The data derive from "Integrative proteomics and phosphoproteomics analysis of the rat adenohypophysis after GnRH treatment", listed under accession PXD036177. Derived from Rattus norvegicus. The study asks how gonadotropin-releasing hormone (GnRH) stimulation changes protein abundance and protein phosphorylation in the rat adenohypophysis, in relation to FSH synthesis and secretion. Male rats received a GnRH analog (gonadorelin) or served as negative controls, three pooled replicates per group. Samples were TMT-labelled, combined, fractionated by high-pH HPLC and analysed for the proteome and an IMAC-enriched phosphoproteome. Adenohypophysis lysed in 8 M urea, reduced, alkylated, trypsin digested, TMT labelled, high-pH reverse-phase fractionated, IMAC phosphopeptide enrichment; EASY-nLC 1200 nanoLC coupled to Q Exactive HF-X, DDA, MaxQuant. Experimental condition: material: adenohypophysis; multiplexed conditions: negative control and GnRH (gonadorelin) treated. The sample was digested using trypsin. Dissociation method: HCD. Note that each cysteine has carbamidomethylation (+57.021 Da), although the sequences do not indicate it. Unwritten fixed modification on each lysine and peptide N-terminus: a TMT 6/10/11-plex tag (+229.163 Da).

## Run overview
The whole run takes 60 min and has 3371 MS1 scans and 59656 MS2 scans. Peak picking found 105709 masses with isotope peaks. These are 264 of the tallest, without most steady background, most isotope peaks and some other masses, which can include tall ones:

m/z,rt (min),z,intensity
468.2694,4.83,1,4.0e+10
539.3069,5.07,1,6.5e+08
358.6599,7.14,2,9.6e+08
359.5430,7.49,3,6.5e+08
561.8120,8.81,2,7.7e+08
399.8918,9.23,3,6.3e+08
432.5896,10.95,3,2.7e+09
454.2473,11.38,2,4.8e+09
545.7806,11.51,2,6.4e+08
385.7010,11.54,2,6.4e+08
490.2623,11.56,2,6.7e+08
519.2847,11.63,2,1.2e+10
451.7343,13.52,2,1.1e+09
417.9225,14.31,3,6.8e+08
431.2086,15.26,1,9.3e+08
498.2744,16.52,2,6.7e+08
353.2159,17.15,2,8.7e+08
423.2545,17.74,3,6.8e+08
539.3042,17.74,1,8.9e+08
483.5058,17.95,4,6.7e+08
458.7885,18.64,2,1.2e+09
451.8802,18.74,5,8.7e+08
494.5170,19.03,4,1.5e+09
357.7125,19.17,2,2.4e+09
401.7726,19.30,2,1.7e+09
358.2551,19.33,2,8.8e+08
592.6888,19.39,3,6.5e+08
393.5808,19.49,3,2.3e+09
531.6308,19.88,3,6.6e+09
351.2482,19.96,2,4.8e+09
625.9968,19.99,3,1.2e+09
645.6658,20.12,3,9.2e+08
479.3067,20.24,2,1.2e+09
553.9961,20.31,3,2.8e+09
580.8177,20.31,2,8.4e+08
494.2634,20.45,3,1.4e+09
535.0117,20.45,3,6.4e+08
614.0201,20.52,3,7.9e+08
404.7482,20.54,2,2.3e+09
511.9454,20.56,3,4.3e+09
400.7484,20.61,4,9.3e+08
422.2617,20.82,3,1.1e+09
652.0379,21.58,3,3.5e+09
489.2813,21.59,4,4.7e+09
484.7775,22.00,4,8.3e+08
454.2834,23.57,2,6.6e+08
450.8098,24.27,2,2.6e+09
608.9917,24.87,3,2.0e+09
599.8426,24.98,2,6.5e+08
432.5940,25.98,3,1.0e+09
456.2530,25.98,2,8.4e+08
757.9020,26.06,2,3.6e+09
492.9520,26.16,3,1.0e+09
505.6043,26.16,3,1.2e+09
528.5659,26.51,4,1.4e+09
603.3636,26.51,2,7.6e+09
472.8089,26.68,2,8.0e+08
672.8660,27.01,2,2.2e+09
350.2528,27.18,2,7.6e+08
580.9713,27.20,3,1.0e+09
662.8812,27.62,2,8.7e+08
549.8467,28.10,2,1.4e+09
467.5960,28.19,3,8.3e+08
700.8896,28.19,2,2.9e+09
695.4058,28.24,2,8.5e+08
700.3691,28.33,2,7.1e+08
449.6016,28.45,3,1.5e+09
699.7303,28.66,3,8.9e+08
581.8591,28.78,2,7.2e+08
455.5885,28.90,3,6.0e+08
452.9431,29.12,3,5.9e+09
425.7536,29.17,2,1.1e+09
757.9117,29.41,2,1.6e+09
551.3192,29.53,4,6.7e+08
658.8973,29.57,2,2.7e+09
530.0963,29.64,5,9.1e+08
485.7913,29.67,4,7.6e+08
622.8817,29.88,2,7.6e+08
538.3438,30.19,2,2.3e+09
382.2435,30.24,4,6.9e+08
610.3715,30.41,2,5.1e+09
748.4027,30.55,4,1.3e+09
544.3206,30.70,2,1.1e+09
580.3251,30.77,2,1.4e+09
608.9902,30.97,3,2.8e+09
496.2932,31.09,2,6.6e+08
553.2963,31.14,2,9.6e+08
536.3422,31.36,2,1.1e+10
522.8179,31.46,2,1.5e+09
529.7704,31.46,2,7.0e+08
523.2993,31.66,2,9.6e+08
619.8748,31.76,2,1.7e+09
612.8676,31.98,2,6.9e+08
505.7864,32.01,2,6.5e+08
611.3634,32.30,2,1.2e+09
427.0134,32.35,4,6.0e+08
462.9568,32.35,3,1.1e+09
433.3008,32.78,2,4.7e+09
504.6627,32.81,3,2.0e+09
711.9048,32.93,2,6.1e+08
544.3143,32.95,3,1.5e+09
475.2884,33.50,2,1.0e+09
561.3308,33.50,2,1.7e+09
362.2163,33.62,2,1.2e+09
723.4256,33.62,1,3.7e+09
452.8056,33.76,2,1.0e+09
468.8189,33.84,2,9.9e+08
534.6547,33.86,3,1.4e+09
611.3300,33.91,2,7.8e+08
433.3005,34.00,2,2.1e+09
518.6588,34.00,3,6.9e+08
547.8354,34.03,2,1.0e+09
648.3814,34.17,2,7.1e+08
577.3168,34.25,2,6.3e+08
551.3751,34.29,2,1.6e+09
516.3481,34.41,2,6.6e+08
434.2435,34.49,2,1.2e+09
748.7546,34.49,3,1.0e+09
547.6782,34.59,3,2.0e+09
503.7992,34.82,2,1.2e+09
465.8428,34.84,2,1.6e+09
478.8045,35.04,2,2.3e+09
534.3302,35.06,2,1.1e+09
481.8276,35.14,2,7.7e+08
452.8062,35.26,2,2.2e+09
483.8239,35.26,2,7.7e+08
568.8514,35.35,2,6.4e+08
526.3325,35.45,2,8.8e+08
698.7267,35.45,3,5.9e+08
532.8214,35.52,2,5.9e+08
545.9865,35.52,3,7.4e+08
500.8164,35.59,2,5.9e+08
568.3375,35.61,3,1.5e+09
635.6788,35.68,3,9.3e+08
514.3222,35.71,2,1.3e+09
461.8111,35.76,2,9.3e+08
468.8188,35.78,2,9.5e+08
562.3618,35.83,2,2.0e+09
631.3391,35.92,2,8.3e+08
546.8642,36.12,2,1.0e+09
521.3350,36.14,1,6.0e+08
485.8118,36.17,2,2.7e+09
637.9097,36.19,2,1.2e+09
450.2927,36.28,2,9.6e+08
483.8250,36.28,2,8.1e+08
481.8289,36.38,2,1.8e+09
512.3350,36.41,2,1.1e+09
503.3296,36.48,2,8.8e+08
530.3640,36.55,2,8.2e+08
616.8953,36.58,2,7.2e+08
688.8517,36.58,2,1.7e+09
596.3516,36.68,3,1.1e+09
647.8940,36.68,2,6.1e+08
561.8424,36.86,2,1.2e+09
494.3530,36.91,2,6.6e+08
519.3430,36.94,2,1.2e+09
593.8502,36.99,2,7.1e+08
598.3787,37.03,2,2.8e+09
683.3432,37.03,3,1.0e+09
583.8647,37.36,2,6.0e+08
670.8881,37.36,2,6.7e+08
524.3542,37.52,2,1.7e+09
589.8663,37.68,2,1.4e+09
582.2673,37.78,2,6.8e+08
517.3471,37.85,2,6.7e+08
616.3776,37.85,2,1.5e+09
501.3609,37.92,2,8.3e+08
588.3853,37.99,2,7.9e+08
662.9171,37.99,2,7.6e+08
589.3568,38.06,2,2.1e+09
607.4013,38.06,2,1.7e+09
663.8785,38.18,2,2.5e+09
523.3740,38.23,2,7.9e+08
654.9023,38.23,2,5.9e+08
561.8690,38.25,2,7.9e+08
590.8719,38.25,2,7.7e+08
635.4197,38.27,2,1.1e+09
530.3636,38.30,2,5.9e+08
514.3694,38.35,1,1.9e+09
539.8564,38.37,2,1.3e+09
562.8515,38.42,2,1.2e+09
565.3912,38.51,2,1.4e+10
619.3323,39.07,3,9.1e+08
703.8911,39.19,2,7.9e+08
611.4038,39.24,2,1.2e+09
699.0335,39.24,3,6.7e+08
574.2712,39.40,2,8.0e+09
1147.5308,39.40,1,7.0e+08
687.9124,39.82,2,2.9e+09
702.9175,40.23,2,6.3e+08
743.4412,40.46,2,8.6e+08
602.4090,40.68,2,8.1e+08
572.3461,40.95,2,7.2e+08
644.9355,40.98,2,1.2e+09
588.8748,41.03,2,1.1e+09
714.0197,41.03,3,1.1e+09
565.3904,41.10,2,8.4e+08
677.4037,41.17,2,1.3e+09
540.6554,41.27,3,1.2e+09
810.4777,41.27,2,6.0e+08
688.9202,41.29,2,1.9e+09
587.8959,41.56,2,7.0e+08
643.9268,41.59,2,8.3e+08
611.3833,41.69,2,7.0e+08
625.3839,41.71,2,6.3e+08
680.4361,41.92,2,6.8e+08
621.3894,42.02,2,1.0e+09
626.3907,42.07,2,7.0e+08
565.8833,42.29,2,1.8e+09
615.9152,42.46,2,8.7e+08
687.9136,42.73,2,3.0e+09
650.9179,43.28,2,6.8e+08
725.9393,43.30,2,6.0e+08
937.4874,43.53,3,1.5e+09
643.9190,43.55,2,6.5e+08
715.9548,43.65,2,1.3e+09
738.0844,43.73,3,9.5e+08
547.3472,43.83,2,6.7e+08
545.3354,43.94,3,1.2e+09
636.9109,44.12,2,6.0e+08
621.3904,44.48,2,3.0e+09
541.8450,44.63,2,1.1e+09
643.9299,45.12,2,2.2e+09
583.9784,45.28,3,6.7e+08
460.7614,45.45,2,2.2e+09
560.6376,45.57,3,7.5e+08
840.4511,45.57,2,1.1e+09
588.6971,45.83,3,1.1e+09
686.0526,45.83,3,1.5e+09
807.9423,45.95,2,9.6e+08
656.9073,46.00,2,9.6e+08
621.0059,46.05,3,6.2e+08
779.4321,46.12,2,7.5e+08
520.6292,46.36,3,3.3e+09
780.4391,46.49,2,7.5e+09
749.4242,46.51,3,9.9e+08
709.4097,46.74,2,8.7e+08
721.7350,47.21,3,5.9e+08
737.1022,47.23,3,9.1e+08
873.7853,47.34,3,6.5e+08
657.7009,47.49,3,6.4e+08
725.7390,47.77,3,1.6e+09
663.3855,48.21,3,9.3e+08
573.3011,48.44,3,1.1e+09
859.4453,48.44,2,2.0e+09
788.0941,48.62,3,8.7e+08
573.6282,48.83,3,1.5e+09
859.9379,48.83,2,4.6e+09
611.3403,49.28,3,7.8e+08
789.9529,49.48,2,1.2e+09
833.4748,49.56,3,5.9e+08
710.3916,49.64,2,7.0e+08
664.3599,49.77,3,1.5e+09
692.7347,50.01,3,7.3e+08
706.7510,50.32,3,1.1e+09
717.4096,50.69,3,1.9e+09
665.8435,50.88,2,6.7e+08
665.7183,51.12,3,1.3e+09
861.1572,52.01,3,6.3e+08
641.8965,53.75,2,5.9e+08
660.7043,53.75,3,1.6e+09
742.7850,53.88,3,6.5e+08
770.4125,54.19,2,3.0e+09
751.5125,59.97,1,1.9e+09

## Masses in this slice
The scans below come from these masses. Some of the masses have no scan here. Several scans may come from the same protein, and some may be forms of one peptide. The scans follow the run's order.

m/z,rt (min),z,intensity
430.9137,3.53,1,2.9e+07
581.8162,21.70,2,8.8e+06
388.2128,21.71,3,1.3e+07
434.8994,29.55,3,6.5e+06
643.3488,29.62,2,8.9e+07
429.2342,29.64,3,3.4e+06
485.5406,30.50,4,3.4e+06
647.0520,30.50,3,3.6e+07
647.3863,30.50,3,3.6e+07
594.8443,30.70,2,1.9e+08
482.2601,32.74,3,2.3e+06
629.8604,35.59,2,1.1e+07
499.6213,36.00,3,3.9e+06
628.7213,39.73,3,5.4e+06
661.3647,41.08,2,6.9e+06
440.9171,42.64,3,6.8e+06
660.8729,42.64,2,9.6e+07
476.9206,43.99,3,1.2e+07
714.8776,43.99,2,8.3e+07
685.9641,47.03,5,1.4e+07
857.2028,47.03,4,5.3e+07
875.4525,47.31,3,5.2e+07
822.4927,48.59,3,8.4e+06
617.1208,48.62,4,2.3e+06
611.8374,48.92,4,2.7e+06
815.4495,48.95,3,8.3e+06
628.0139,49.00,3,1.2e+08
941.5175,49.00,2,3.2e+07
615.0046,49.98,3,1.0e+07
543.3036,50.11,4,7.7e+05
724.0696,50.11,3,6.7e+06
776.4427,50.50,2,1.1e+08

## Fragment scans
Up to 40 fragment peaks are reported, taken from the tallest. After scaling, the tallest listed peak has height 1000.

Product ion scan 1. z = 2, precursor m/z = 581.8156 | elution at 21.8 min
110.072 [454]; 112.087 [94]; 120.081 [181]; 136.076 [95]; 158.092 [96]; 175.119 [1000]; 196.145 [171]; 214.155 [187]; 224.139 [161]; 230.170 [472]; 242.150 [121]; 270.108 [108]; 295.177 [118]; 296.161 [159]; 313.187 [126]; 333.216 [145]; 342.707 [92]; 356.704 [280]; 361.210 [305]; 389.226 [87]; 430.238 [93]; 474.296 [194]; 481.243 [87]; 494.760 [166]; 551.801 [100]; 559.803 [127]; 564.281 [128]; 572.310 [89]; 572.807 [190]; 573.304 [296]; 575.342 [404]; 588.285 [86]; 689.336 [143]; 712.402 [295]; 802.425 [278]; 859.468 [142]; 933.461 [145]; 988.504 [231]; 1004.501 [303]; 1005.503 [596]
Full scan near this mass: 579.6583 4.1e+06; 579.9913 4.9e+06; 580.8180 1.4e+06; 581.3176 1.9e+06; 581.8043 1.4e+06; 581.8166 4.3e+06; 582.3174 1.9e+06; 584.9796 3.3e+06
Annotation:
y1 +R 175.119
y4 +HFE 588.285
y5 +T 689.336
y6 +I 802.425
b1 +M 361.210
b2 +I 474.296
b3 +T 575.342
b4 +H 712.402
b4^2 356.704
b5 +F 859.468
b5^2 430.238
b6 +E 988.504
b6^2 494.760
y1-17 158.092
a1 333.216
prec-18^2 572.807
prec-17^2 573.304
immonium H 110.072
immonium R-17 112.087
immonium F 120.081
tag ion 230.170
Match: MITHFER (prob. 0.99)
From: Transmembrane protein 87A (Tmem87a, A0A8I6ACY3)

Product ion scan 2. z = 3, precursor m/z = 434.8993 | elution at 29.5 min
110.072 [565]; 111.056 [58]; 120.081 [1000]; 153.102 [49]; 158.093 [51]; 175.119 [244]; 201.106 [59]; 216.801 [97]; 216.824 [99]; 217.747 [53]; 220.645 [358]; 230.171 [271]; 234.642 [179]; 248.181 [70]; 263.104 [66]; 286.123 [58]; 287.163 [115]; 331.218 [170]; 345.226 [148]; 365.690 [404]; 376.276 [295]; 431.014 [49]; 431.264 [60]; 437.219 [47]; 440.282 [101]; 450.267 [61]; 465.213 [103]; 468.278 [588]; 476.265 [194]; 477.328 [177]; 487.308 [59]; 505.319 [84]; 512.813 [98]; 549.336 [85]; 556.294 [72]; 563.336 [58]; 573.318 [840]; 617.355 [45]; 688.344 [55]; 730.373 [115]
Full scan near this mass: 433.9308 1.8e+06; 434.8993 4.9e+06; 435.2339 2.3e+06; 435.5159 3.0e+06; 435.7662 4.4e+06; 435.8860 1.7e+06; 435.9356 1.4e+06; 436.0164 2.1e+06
Annotation:
y1 +R 175.119
y3 +GI 345.226
y4 +M 476.265
y5 +P 573.318
y5^2 287.163
y6 +D 688.344
b1 +T 331.218
b2 +H 468.278
b2^2 234.642
b4 +FD 730.373
b4^2 365.690
y1-17 158.093
y5-17 556.294
b2-18 450.267
a2 440.282
int(FD) 263.104
int(PMG) 286.123
immonium H 110.072
immonium F 120.081
tag ion 230.171
Match: THFDPMGIR (prob. 0.99)
From: tRNA (guanine(27)-N(2))-dimethyltransferase (Trmt1l, Q496Z9)

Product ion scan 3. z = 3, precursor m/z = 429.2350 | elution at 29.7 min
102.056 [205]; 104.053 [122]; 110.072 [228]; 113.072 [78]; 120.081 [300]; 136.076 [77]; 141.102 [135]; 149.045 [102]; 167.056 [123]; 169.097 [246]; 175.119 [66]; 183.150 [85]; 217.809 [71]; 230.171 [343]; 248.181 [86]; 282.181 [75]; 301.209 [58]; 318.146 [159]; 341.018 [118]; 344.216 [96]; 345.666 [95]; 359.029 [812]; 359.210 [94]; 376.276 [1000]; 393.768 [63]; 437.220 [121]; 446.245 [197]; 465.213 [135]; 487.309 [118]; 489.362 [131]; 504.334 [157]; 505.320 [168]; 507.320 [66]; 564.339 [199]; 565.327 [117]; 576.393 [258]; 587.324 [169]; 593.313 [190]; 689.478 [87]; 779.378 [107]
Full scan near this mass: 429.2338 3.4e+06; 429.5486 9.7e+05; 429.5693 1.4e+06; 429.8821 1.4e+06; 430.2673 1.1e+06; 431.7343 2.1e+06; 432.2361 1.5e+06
Annotation:
y1 +K 376.276
y2 +M 507.320
y3 +G 564.339
b1 +E 359.210
b2 +S 446.245
b3 +F 593.313
b5 +EG 779.378
immonium E 102.056
immonium M 104.053
immonium F 120.081
tag ion 230.171
Match: ESFEGMK (prob. 0.99)
From: Transmembrane protein 87A (Tmem87a, A0A8I6ACY3)

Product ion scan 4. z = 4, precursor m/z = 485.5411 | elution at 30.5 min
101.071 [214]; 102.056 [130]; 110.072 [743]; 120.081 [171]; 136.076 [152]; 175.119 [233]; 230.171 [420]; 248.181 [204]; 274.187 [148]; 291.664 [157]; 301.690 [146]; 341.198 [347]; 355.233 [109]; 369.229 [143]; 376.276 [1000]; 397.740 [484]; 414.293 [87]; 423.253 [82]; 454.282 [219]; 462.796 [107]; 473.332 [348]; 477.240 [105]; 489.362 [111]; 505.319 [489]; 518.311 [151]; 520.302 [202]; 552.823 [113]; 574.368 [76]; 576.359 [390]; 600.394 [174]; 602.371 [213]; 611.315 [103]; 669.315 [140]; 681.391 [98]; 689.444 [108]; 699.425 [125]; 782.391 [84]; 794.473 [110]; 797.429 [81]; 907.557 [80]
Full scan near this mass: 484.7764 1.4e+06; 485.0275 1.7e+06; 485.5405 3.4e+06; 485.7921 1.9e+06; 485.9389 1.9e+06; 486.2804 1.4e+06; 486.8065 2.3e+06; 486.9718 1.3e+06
Annotation:
y1 +K 376.276
y2 +E 505.319
y3 +A 576.359
y4 +L 689.444
b3^2 +SHQ 291.664
b4 +V 681.391
b4^2 341.198
b5 +L 794.473
b5^2 397.740
b6 +L 907.557
b6^2 454.282
b7^2 +Q 518.311
b8-18^2 552.823
int(LLQ) 355.233
immonium Q 101.071
immonium E 102.056
immonium H 110.072
tag ion 230.171
Match: SHQVLLQSQLAEK (prob. 0.99)
From: General vesicular transport factor p115 (Uso1, P41542)

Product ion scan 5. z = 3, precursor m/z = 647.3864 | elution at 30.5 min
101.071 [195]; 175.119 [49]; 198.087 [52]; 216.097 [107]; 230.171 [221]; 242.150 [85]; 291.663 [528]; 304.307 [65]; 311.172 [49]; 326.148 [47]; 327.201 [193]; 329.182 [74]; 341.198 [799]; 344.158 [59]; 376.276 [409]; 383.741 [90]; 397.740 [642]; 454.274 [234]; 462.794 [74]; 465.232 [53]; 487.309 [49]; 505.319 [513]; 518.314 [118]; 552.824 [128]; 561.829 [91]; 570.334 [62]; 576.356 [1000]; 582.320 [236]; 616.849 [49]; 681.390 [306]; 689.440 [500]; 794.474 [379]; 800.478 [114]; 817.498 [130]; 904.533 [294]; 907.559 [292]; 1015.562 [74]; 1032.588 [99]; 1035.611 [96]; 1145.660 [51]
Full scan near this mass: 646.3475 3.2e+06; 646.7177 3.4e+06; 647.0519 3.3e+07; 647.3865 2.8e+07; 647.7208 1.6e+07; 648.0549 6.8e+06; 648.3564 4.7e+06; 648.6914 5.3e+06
Annotation:
y1 +K 376.276
y2 +E 505.319
y3 +A 576.356
y4 +L 689.440
y5 +Q 817.498
y6 +S 904.533
y7 +Q 1032.588
b3 +SHQ 582.320
b3^2 291.663
b4 +V 681.390
b4^2 341.198
b5 +L 794.474
b5^2 397.740
b6 +L 907.559
b7 +Q 1035.611
b7^2 518.314
b8^2 +S 561.829
y2-18 487.309
y5-17 800.478
y7-17 1015.562
b8-18^2 552.824
b9-18^2 616.849
int(QS-18) 198.087
int(QS) 216.097
int(LQ) 242.150
int(LQS-18) 311.172
int(QSQ-18) 326.148
int(LQS) 329.182
int(QSQ) 344.158
immonium Q 101.071
tag ion 230.171
Match: SHQVLLQSQLAEK at M+1 (prob. 0.99)
From: General vesicular transport factor p115 (Uso1, P41542)

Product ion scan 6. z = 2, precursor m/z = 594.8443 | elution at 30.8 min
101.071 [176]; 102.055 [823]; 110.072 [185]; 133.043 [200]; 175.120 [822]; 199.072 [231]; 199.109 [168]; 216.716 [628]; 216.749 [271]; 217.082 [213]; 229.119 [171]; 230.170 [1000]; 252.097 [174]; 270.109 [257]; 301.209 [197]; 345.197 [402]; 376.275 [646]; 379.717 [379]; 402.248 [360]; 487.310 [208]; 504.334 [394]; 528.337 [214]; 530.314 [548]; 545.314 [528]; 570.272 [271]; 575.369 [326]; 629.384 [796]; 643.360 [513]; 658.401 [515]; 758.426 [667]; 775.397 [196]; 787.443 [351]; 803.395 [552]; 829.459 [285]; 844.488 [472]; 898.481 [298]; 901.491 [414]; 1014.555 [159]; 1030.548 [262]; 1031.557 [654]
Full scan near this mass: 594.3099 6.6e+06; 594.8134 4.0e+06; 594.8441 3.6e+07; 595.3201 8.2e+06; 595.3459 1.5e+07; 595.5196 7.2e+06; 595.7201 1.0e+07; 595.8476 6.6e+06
Annotation:
y1 +R 175.120
y3 +NL 402.248
y7 844.488
b1 +D 345.197
b3 +TV 545.314
b4 +I 658.401
b5 +E 787.443
b6 +N 901.491
b7 +L 1014.555
immonium E 102.055
tag ion 230.170
Match: DTVIENLR (prob. 0.99)
From: General vesicular transport factor p115 (Uso1, P41542)

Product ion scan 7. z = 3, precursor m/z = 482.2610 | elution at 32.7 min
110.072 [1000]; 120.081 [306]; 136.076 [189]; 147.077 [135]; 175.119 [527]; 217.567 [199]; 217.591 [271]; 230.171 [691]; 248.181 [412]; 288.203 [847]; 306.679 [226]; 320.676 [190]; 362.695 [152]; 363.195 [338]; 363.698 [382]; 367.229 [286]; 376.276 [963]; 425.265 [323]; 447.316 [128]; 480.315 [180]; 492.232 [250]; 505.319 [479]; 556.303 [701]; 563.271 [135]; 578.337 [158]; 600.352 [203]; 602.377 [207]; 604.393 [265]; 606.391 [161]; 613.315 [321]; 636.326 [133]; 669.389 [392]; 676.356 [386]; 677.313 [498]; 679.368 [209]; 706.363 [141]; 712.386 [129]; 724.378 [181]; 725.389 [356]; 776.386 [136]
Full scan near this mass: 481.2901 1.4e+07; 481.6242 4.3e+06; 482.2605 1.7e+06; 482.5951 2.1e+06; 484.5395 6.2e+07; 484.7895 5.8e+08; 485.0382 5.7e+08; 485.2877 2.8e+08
Annotation:
y1 +R 175.119
y2 +L 288.203
y3 +H 425.265
y4 +M 556.303
y5 +L 669.389
b2 +M(+15.99)D 492.232
b3 +A 563.271
b4 +N 677.313
b5 +V 776.386
b4-64 613.315
b5-64 712.386
immonium H 110.072
tag ion 230.171
Match: M(+15.99)DANVLMHLR (prob. 0.99)
From: tRNA (guanine(27)-N(2))-dimethyltransferase (Trmt1l, Q496Z9)

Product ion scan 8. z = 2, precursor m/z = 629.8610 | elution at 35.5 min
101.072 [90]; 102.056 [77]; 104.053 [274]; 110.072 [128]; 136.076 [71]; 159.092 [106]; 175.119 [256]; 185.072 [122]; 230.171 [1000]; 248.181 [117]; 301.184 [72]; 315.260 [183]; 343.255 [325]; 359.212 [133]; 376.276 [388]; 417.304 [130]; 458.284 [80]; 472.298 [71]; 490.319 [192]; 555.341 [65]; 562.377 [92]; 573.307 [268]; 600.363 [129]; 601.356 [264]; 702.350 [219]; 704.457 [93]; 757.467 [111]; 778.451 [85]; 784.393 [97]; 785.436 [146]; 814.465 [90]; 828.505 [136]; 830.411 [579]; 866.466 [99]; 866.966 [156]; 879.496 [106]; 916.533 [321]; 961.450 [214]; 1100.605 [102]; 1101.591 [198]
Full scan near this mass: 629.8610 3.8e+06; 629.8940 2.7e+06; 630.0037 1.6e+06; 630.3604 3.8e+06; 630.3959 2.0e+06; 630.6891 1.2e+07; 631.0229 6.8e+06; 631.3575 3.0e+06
Annotation:
y1 +R 175.119
b1 +E 359.212
b2 +L 472.298
b5 +QGQ 785.436
immonium Q 101.072
immonium E 102.056
immonium W 159.092
tag ion 230.171
Match: ELQGQWLR (prob. 0.90)
From: ethanolamine kinase (Etnk1, A6IMX1)

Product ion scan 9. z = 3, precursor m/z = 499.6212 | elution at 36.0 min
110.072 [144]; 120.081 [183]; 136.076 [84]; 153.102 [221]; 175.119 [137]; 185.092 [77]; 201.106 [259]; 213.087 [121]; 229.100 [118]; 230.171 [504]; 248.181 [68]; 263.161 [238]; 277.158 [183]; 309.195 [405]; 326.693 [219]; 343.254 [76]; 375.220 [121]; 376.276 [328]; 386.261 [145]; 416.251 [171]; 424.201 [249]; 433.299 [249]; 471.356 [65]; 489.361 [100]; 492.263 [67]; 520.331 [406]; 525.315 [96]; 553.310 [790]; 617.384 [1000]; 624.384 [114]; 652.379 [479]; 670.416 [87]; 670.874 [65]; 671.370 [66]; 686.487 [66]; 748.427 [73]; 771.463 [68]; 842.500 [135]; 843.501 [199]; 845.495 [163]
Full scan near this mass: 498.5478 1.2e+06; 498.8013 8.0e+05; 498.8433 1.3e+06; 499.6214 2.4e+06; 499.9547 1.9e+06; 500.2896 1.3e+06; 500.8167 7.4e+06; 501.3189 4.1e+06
Annotation:
y1 +K 376.276
y2 +G 433.299
y3 +S 520.331
y4 +P 617.384
y4^2 309.195
y5 +M 748.427
b1 +W 416.251
b2 +H 553.310
b2^2 277.158
b3 +V 652.379
b3^2 326.693
b4^2 +P 375.220
a2 525.315
a3 624.384
int(PS) 185.092
int(PM-28) 201.106
int(PM) 229.100
immonium H 110.072
tag ion 230.171
Match: WHVPMPSGK (prob. 0.99)
From: Transmembrane protein 87A (Tmem87a, A0A8I6ACY3)

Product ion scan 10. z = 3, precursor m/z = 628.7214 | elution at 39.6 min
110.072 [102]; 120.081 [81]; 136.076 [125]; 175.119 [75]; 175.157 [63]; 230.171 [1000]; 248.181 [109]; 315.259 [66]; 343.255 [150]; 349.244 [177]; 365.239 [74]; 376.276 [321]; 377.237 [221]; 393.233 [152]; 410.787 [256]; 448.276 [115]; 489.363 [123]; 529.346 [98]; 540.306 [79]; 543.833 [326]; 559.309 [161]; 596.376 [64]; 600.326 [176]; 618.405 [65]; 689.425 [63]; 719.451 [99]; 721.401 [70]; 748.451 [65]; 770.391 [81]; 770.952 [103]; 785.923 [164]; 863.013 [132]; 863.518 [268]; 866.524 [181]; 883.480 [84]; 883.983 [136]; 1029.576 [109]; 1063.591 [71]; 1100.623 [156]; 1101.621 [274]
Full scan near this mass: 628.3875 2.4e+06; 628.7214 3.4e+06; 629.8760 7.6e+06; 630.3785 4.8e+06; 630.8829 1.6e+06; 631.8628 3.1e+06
Annotation:
y1 +K 376.276
y3^2 +SK 410.787
y8^2 689.425
y9^2 +Y 770.952
b1 +L 343.255
b4 +YLE 748.451
b7 +VTD 1063.591
a1 315.259
immonium Y 136.076
tag ion 230.171
Match: LYLEVTDSKK at M+1 (prob. 0.98)
From: General vesicular transport factor p115 (Uso1, P41542)

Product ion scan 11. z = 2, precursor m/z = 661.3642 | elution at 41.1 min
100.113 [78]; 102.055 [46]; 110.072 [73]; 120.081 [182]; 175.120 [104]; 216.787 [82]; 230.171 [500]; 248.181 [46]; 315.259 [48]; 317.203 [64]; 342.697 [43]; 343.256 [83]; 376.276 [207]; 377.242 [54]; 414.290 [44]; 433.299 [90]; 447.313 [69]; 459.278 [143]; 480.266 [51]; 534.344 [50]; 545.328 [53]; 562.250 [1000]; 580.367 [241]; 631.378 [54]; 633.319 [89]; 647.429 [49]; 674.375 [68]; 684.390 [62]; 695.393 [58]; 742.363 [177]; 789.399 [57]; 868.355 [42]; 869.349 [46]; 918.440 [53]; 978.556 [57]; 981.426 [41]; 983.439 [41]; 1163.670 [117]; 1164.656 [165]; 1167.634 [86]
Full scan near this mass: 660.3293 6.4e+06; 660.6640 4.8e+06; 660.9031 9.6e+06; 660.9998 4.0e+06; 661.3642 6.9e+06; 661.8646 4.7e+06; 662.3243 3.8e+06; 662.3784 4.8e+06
Annotation:
y1 +K 376.276
y2 +G 433.299
y3 +F 580.367
y4 +N(+0.98) 695.393
b1 +S 317.203
b2 +Y 480.266
b4 +FN(+0.98) 742.363
immonium F 120.081
tag ion 230.171
Match: SYFN(+0.98)FGK (prob. 0.99)
From: Transmembrane protein 87A (Tmem87a, A0A8I6ACY3)

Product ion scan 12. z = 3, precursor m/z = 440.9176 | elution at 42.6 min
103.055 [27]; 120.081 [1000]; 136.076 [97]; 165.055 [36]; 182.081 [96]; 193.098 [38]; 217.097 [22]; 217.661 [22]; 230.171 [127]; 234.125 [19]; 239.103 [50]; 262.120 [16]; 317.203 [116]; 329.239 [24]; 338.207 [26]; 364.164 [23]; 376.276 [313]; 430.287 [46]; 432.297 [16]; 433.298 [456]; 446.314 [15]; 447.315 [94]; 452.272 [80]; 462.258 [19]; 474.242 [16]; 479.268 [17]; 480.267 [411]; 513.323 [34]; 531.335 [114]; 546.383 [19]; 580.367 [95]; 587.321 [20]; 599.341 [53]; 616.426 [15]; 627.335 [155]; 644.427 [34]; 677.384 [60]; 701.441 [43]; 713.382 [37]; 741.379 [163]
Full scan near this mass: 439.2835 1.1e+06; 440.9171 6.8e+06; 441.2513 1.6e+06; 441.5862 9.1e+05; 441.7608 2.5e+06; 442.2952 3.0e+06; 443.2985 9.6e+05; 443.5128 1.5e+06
Against scan 11, the neutral mass is about 0.98 Da lighter. The peaks in common include that scan's b1, b2, y1, y2 and y3. Moved by the same mass: that scan's b4 to 741.379.
Annotation:
y1 +K 376.276
y2 +G 433.298
y3 +F 580.367
b1 +S 317.203
b2 +Y 480.267
b3 +F 627.335
b4 +N 741.379
y4-17 677.384
b2-18 462.258
a2 452.272
a3 599.341
a4 713.382
int(FN-28) 234.125
int(FN) 262.120
immonium F 120.081
immonium Y 136.076
tag ion 230.171
Match: SYFNFGK (prob. 0.99)
From: Transmembrane protein 87A (Tmem87a, A0A8I6ACY3)

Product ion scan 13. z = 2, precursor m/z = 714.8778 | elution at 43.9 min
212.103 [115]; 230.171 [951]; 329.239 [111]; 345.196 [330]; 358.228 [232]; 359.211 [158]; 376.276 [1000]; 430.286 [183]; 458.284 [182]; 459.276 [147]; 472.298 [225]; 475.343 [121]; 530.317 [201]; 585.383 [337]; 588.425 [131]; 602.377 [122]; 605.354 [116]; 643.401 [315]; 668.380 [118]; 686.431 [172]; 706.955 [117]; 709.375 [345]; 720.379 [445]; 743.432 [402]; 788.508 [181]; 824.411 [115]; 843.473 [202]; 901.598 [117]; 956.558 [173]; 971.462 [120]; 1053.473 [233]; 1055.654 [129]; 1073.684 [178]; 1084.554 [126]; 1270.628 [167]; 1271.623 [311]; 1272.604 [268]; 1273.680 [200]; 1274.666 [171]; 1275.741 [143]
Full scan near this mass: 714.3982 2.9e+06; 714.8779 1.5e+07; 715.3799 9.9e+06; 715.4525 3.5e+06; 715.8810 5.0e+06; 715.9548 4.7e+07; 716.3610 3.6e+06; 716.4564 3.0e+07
Annotation:
y1 +K 376.276
y4 +SMD 709.375
y5 +D 824.411
y6 +F 971.462
y7 +L 1084.554
b1 +D 345.196
b2 +L 458.284
b3 +F 605.354
b4 +D 720.379
b7 +SMD 1053.473
a2 430.286
tag ion 230.171
Match: DLFDSMDK (prob. 0.99)
From: Ubiquitin carboxyl-terminal hydrolase (Usp14, Q5U2N2)

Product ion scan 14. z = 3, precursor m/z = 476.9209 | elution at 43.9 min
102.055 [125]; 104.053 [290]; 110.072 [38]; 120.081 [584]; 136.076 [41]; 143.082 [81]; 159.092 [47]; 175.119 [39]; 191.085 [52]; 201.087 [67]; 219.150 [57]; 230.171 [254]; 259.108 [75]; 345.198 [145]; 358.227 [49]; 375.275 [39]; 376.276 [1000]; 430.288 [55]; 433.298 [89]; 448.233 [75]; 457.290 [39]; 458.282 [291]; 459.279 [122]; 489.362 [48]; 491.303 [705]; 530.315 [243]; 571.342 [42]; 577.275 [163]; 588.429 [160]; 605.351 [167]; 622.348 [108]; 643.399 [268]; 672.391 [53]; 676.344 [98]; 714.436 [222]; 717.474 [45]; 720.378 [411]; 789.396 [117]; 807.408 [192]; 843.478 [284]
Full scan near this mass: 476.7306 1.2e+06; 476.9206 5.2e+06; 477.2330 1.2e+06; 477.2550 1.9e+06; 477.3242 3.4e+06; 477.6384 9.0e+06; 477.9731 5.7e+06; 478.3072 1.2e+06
The same neutral mass as scan 13, in a different charge state and at about the same time. Shared peaks include that scan's b1, b2, b3, b4 and y1.
Annotation:
y1 +K 376.276
y2 +D 491.303
y3 +M 622.348
b1 +D 345.198
b2 +L 458.282
b3 +F 605.351
b4 +D 720.378
b5 +S 807.408
b5-18 789.396
a2 430.288
immonium M 104.053
immonium F 120.081
tag ion 230.171
Match: DLFDSMDK (prob. 0.99)
From: Ubiquitin carboxyl-terminal hydrolase (Usp14, Q5U2N2)
Probably co-isolated: QTALAELVK [z=3] - b2 459.279, b3 530.315, y3 588.429, b4 643.399, b5 714.436, y4 717.474, b6 843.478

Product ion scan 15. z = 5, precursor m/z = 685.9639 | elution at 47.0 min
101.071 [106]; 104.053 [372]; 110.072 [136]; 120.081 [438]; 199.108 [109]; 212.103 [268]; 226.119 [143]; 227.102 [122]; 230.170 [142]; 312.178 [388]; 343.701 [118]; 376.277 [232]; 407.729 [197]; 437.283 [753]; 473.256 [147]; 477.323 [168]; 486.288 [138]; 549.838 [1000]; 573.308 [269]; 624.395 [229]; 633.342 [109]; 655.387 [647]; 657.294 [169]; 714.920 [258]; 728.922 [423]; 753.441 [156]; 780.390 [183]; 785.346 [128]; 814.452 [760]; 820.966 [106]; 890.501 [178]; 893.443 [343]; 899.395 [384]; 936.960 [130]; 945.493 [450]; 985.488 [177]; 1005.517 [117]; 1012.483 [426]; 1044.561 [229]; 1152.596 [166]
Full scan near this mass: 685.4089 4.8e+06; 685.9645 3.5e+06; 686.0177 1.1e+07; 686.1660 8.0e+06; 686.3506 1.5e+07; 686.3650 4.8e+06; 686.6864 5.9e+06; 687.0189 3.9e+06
Annotation:
y1 +K 376.277
y2 +T 477.323
y3 +F 624.395
y4 +E 753.441
y5 +H 890.501
y6 +D 1005.517
y7 +F 1152.596
y8^2 +I 633.342
y10^2 +YM 780.390
y12^2 +PE 893.443
y13^2 +S 936.960
y14^2 +P 985.488
b4^2 437.283
b6^2 +PQ 549.838
b8^2 +PN 655.387
b9^2 +F 728.922
b11^2 +PS 820.966
int(PE-28) 199.108
int(PN) 212.103
int(PQ) 226.119
int(PE) 227.102
immonium Q 101.071
immonium M 104.053
immonium H 110.072
immonium F 120.081
tag ion 230.170
Match: ASQKPQPNFPSPEYMIFDHEFTK (prob. 0.99)
From: General vesicular transport factor p115 (Uso1, P41542)
Probably co-isolated: IDDLQMVLNQTEDHR [z=3] - y2 312.178, b3 573.308, y5 657.294, b5 814.452, y7 899.395, b6 945.493, y8 1012.483, b7 1044.561

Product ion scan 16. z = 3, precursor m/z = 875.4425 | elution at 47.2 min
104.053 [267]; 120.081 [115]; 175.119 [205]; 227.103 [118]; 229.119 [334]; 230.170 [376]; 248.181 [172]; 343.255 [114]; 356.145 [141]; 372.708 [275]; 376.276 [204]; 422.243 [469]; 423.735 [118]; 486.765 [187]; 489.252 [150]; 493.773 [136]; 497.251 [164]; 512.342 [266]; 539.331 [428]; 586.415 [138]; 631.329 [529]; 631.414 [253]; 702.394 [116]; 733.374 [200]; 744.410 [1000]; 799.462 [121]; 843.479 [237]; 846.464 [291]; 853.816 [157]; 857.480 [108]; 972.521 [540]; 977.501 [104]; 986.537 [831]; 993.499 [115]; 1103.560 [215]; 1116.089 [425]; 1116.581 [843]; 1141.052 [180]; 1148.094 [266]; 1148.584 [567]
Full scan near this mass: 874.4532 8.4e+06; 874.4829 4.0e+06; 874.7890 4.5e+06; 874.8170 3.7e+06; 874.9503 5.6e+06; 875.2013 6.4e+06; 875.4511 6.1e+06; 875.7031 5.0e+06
Annotation:
y1 +K 376.276
y7 986.537
y7^2 493.773
b5 733.374
b6 +L 846.464
b7 +M(+15.99) 993.499
immonium M 104.053
tag ion 230.170
Match: N(+0.98)GMTVLM(+15.99)MGSADALPEEPSAK (prob. 0.50) / N(+0.98)GMTVLMM(+15.99)GSADALPEEPSAK (prob. 0.15)
From: Ubiquitin carboxyl-terminal hydrolase (Usp14, Q5U2N2), if the peptide is right

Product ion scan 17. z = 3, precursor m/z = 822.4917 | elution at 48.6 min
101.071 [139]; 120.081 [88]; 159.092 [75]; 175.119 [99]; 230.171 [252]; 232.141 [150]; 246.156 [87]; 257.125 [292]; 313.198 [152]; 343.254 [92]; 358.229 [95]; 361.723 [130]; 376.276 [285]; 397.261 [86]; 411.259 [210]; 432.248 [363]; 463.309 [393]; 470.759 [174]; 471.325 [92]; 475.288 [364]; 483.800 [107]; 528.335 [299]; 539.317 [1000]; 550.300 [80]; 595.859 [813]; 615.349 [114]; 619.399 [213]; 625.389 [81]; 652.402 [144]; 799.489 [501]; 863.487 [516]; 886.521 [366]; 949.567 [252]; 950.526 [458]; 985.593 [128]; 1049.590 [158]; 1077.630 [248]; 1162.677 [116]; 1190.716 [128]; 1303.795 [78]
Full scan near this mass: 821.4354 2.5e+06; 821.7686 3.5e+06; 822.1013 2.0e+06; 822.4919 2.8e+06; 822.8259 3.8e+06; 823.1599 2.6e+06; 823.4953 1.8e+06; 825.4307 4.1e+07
Annotation:
y1 +K 376.276
y2 +S 463.309
y4 +GV 619.399
y6 +PM(+15.99) 863.487
y6^2 432.248
y7 +S 950.526
y8 +V 1049.590
y9 +L 1162.677
b1 +Q 358.229
b3 +LG 528.335
b4 +P 625.389
b7 +PVQ 949.567
b8 +Q 1077.630
b9 +I 1190.716
b10 +I 1303.795
y6-64 799.489
y7-64 886.521
y8-64 985.593
int(PPVQQ) 550.300
immonium Q 101.071
tag ion 230.171
Match: QLGPPVQQIILVSPM(+15.99)GVSK (prob. 0.99)
From: General vesicular transport factor p115 (Uso1, P41542)

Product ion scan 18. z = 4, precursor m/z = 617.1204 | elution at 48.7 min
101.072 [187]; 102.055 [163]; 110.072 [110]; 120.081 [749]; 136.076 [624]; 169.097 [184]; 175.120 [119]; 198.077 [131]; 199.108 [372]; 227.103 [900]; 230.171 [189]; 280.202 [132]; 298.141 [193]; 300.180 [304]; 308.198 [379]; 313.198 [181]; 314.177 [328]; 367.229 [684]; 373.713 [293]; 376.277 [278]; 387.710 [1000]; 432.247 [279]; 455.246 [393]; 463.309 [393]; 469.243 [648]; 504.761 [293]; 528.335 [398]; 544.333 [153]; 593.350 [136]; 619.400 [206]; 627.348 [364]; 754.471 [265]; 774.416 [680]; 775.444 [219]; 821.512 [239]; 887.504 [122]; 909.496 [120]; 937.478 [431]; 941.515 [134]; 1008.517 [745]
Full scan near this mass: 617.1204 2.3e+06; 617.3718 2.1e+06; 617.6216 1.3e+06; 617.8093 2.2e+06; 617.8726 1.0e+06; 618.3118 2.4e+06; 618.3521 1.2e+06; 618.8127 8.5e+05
The same neutral mass as scan 17, in a different charge state and at about the same time. Recurring here: that scan's b3, y1, y2, y4 and y6^2.
Annotation:
y1 +K 376.277
y2 +S 463.309
y4 +GV 619.400
y6^2 +PM(+15.99) 432.247
b3 +QLG 528.335
b6 +PPV 821.512
immonium Q 101.072
tag ion 230.171
Match: QLGPPVQQIILVSPM(+15.99)GVSK (prob. 0.90)
From: General vesicular transport factor p115 (Uso1, P41542)

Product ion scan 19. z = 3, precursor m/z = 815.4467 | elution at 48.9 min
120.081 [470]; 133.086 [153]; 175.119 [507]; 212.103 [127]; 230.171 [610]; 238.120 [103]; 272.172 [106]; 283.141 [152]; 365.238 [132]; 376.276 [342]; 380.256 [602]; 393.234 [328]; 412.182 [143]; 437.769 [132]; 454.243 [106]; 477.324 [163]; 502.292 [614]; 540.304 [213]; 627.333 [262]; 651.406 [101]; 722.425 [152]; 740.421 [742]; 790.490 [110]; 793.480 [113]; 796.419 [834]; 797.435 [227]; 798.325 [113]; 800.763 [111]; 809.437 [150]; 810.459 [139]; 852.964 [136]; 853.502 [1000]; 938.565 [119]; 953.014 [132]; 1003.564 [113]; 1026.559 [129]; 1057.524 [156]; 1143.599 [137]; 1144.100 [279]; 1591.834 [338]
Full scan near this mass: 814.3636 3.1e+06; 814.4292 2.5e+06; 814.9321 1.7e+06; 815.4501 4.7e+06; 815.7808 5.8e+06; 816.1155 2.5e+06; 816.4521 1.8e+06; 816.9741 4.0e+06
Annotation:
y1 +R 175.119
y4^2 +INK 380.256
y5^2 +D 437.769
y6 +E 1003.564
y6^2 502.292
y12 1591.834
y12^2 796.419
y13^2 +I 852.964
y15^2 +SL 953.014
y16^2 +F 1026.559
b1 +Y 393.234
b2 +F 540.304
b3 +S 627.333
b4 +L 740.421
b5 +I 853.502
a1 365.238
prec-18^3 809.437
immonium F 120.081
tag ion 230.171
Match: YFSLIPTGFADEDINKR (prob. 0.99)
From: ethanolamine kinase (Etnk1, A6IMX1)

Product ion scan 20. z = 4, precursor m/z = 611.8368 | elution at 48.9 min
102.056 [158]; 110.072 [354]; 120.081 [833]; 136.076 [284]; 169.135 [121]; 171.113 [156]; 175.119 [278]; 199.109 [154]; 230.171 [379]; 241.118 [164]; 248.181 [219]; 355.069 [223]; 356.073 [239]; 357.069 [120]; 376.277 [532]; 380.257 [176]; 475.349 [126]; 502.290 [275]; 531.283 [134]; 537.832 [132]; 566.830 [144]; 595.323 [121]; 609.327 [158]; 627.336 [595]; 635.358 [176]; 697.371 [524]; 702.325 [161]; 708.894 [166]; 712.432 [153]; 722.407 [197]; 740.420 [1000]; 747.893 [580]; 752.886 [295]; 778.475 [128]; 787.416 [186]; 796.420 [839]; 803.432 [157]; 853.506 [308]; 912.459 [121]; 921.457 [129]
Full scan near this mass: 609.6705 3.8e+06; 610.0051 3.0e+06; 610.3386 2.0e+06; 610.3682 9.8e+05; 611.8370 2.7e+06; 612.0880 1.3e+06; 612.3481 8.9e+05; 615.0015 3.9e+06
The same neutral mass as scan 19, in a different charge state and at about the same time. The peaks in common include scan 19's b3, b4, b5, y1, y4^2, y6^2 and y12^2.
Annotation:
y1 +R 175.119
y4^2 +INK 380.257
y6^2 +ED 502.290
y8^2 +AD 595.323
y10^2 +GF 697.371
y11^2 +T 747.893
y12^2 +P 796.420
y12^3 531.283
b3 +YFS 627.336
b4 +L 740.420
b5 +I 853.506
y12-18^2 787.416
b3-18 609.327
b4-18 722.407
int(PT-28) 171.113
int(PT) 199.109
immonium E 102.056
immonium F 120.081
immonium Y 136.076
tag ion 230.171
Match: YFSLIPTGFADEDINKR (prob. 0.99)
From: ethanolamine kinase (Etnk1, A6IMX1)

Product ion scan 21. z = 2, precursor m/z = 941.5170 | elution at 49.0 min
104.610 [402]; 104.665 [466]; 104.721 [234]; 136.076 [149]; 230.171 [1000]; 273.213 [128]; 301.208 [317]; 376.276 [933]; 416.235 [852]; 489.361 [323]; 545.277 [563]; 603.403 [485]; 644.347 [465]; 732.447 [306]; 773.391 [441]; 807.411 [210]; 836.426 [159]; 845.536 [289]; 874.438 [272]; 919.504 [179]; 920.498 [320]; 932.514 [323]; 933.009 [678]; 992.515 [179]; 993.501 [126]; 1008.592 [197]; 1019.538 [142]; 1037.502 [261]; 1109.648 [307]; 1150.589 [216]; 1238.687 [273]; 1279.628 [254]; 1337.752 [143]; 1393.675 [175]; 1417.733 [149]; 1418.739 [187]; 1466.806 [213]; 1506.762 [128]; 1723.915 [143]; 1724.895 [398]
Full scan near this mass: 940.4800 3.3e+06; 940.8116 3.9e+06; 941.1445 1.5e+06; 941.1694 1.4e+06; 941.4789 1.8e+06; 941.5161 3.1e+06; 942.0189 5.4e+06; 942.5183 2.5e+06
Annotation:
y1 +K 376.276
y2 +L 489.361
y3 +N 603.403
y4 +E 732.447
y5 +L 845.536
y6 +Y 1008.592
y7 +T 1109.648
y8 +E 1238.687
y9 +V 1337.752
y10 +E 1466.806
b1 +A 301.208
b2 +D 416.235
b3 +E 545.277
b4 +V 644.347
b5 +E 773.391
b6 +T 874.438
b7 +Y 1037.502
b8 +L 1150.589
b9 +E 1279.628
b10 +N 1393.675
b11 +L 1506.762
a1 273.213
prec-18^2 932.514
prec-17^2 933.009
immonium Y 136.076
tag ion 230.171
Match: ADEVETYLENLK (prob. 0.99)
From: Transmembrane protein 87A (Tmem87a, A0A8I6ACY3)

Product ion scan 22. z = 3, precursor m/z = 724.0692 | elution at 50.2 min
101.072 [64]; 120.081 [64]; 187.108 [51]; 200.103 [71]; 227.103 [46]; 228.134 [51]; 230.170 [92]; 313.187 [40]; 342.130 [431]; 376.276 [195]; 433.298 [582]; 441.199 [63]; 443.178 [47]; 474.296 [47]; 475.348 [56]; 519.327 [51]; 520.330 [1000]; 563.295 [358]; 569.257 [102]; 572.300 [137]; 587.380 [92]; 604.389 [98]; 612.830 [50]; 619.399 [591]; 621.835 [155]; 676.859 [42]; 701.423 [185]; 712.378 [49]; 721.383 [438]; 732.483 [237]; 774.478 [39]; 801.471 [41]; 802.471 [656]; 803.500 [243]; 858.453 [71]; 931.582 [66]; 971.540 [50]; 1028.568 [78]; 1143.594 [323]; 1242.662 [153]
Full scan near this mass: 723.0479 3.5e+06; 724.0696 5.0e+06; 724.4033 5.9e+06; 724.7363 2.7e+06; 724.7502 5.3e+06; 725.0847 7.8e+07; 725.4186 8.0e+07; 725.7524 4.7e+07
Annotation:
y1 +K 376.276
y2 +V 475.348
y3 +E 604.389
b6 858.453
b7 +L 971.540
immonium F 120.081
tag ion 230.170
Match: ENALSNLFTM(+15.99)TVEVK (prob. 0.90)
From: Transmembrane protein 87A (Tmem87a, A0A8I6ACY3)

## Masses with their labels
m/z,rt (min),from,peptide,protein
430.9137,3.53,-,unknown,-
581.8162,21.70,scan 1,MITHFER,Tmem87a
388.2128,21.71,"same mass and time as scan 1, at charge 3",MITHFER,Tmem87a
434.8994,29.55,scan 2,THFDPMGIR,Trmt1l
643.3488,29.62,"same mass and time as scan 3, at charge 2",ESFEGMK,Tmem87a
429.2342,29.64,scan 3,ESFEGMK,Tmem87a
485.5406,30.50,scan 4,SHQVLLQSQLAEK,Uso1
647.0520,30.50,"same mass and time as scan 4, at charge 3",SHQVLLQSQLAEK,Uso1
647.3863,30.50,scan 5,SHQVLLQSQLAEK at M+1,Uso1
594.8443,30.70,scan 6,DTVIENLR,Uso1
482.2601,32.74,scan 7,M(+15.99)DANVLMHLR,Trmt1l
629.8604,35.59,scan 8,ELQGQWLR,Etnk1
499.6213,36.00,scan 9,WHVPMPSGK,Tmem87a
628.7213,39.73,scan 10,LYLEVTDSKK at M+1,Uso1
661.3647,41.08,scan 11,SYFN(+0.98)FGK,Tmem87a
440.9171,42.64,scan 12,SYFNFGK,Tmem87a
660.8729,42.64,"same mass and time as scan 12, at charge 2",SYFNFGK,Tmem87a
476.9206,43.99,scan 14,DLFDSMDK,Usp14
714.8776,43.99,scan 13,DLFDSMDK,Usp14
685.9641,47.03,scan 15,ASQKPQPNFPSPEYMIFDHEFTK,Uso1
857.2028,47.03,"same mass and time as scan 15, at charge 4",ASQKPQPNFPSPEYMIFDHEFTK,Uso1
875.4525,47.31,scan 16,N(+0.98)GMTVLM(+15.99)MGSADALPEEPSAK (uncertain),"Usp14, if the peptide is right"
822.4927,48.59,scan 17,QLGPPVQQIILVSPM(+15.99)GVSK,Uso1
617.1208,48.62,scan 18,QLGPPVQQIILVSPM(+15.99)GVSK,Uso1
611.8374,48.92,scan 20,YFSLIPTGFADEDINKR,Etnk1
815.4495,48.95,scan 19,YFSLIPTGFADEDINKR,Etnk1
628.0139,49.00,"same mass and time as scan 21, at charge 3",ADEVETYLENLK,Tmem87a
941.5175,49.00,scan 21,ADEVETYLENLK,Tmem87a
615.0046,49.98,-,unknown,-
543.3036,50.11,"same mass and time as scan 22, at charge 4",ENALSNLFTM(+15.99)TVEVK,Tmem87a
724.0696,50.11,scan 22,ENALSNLFTM(+15.99)TVEVK,Tmem87a
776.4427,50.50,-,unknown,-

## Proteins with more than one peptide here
- Scans 1, 3, 9, 11, 12, 21 and 22: 6 peptides of Transmembrane protein 87A (Tmem87a, A0A8I6ACY3). These scans cover residues 46-61, 102-113, 203-217, 495-501 and 550-556 of its 560 residues.
- Scans 2 and 7: 2 peptides of tRNA (guanine(27)-N(2))-dimethyltransferase (Trmt1l, Q496Z9). These scans cover residues 347-356 and 659-667 of its 723 residues.
- Scans 4, 5, 6, 10, 15, 17 and 18: 5 peptides of General vesicular transport factor p115 (Uso1, P41542). These scans cover residues 152-170, 593-615, 744-764 and 895-904 of its 959 residues.
- Scans 8, 19 and 20: 2 peptides of ethanolamine kinase (Etnk1, A6IMX1). These scans cover residues 170-186 and 275-282 of its 363 residues.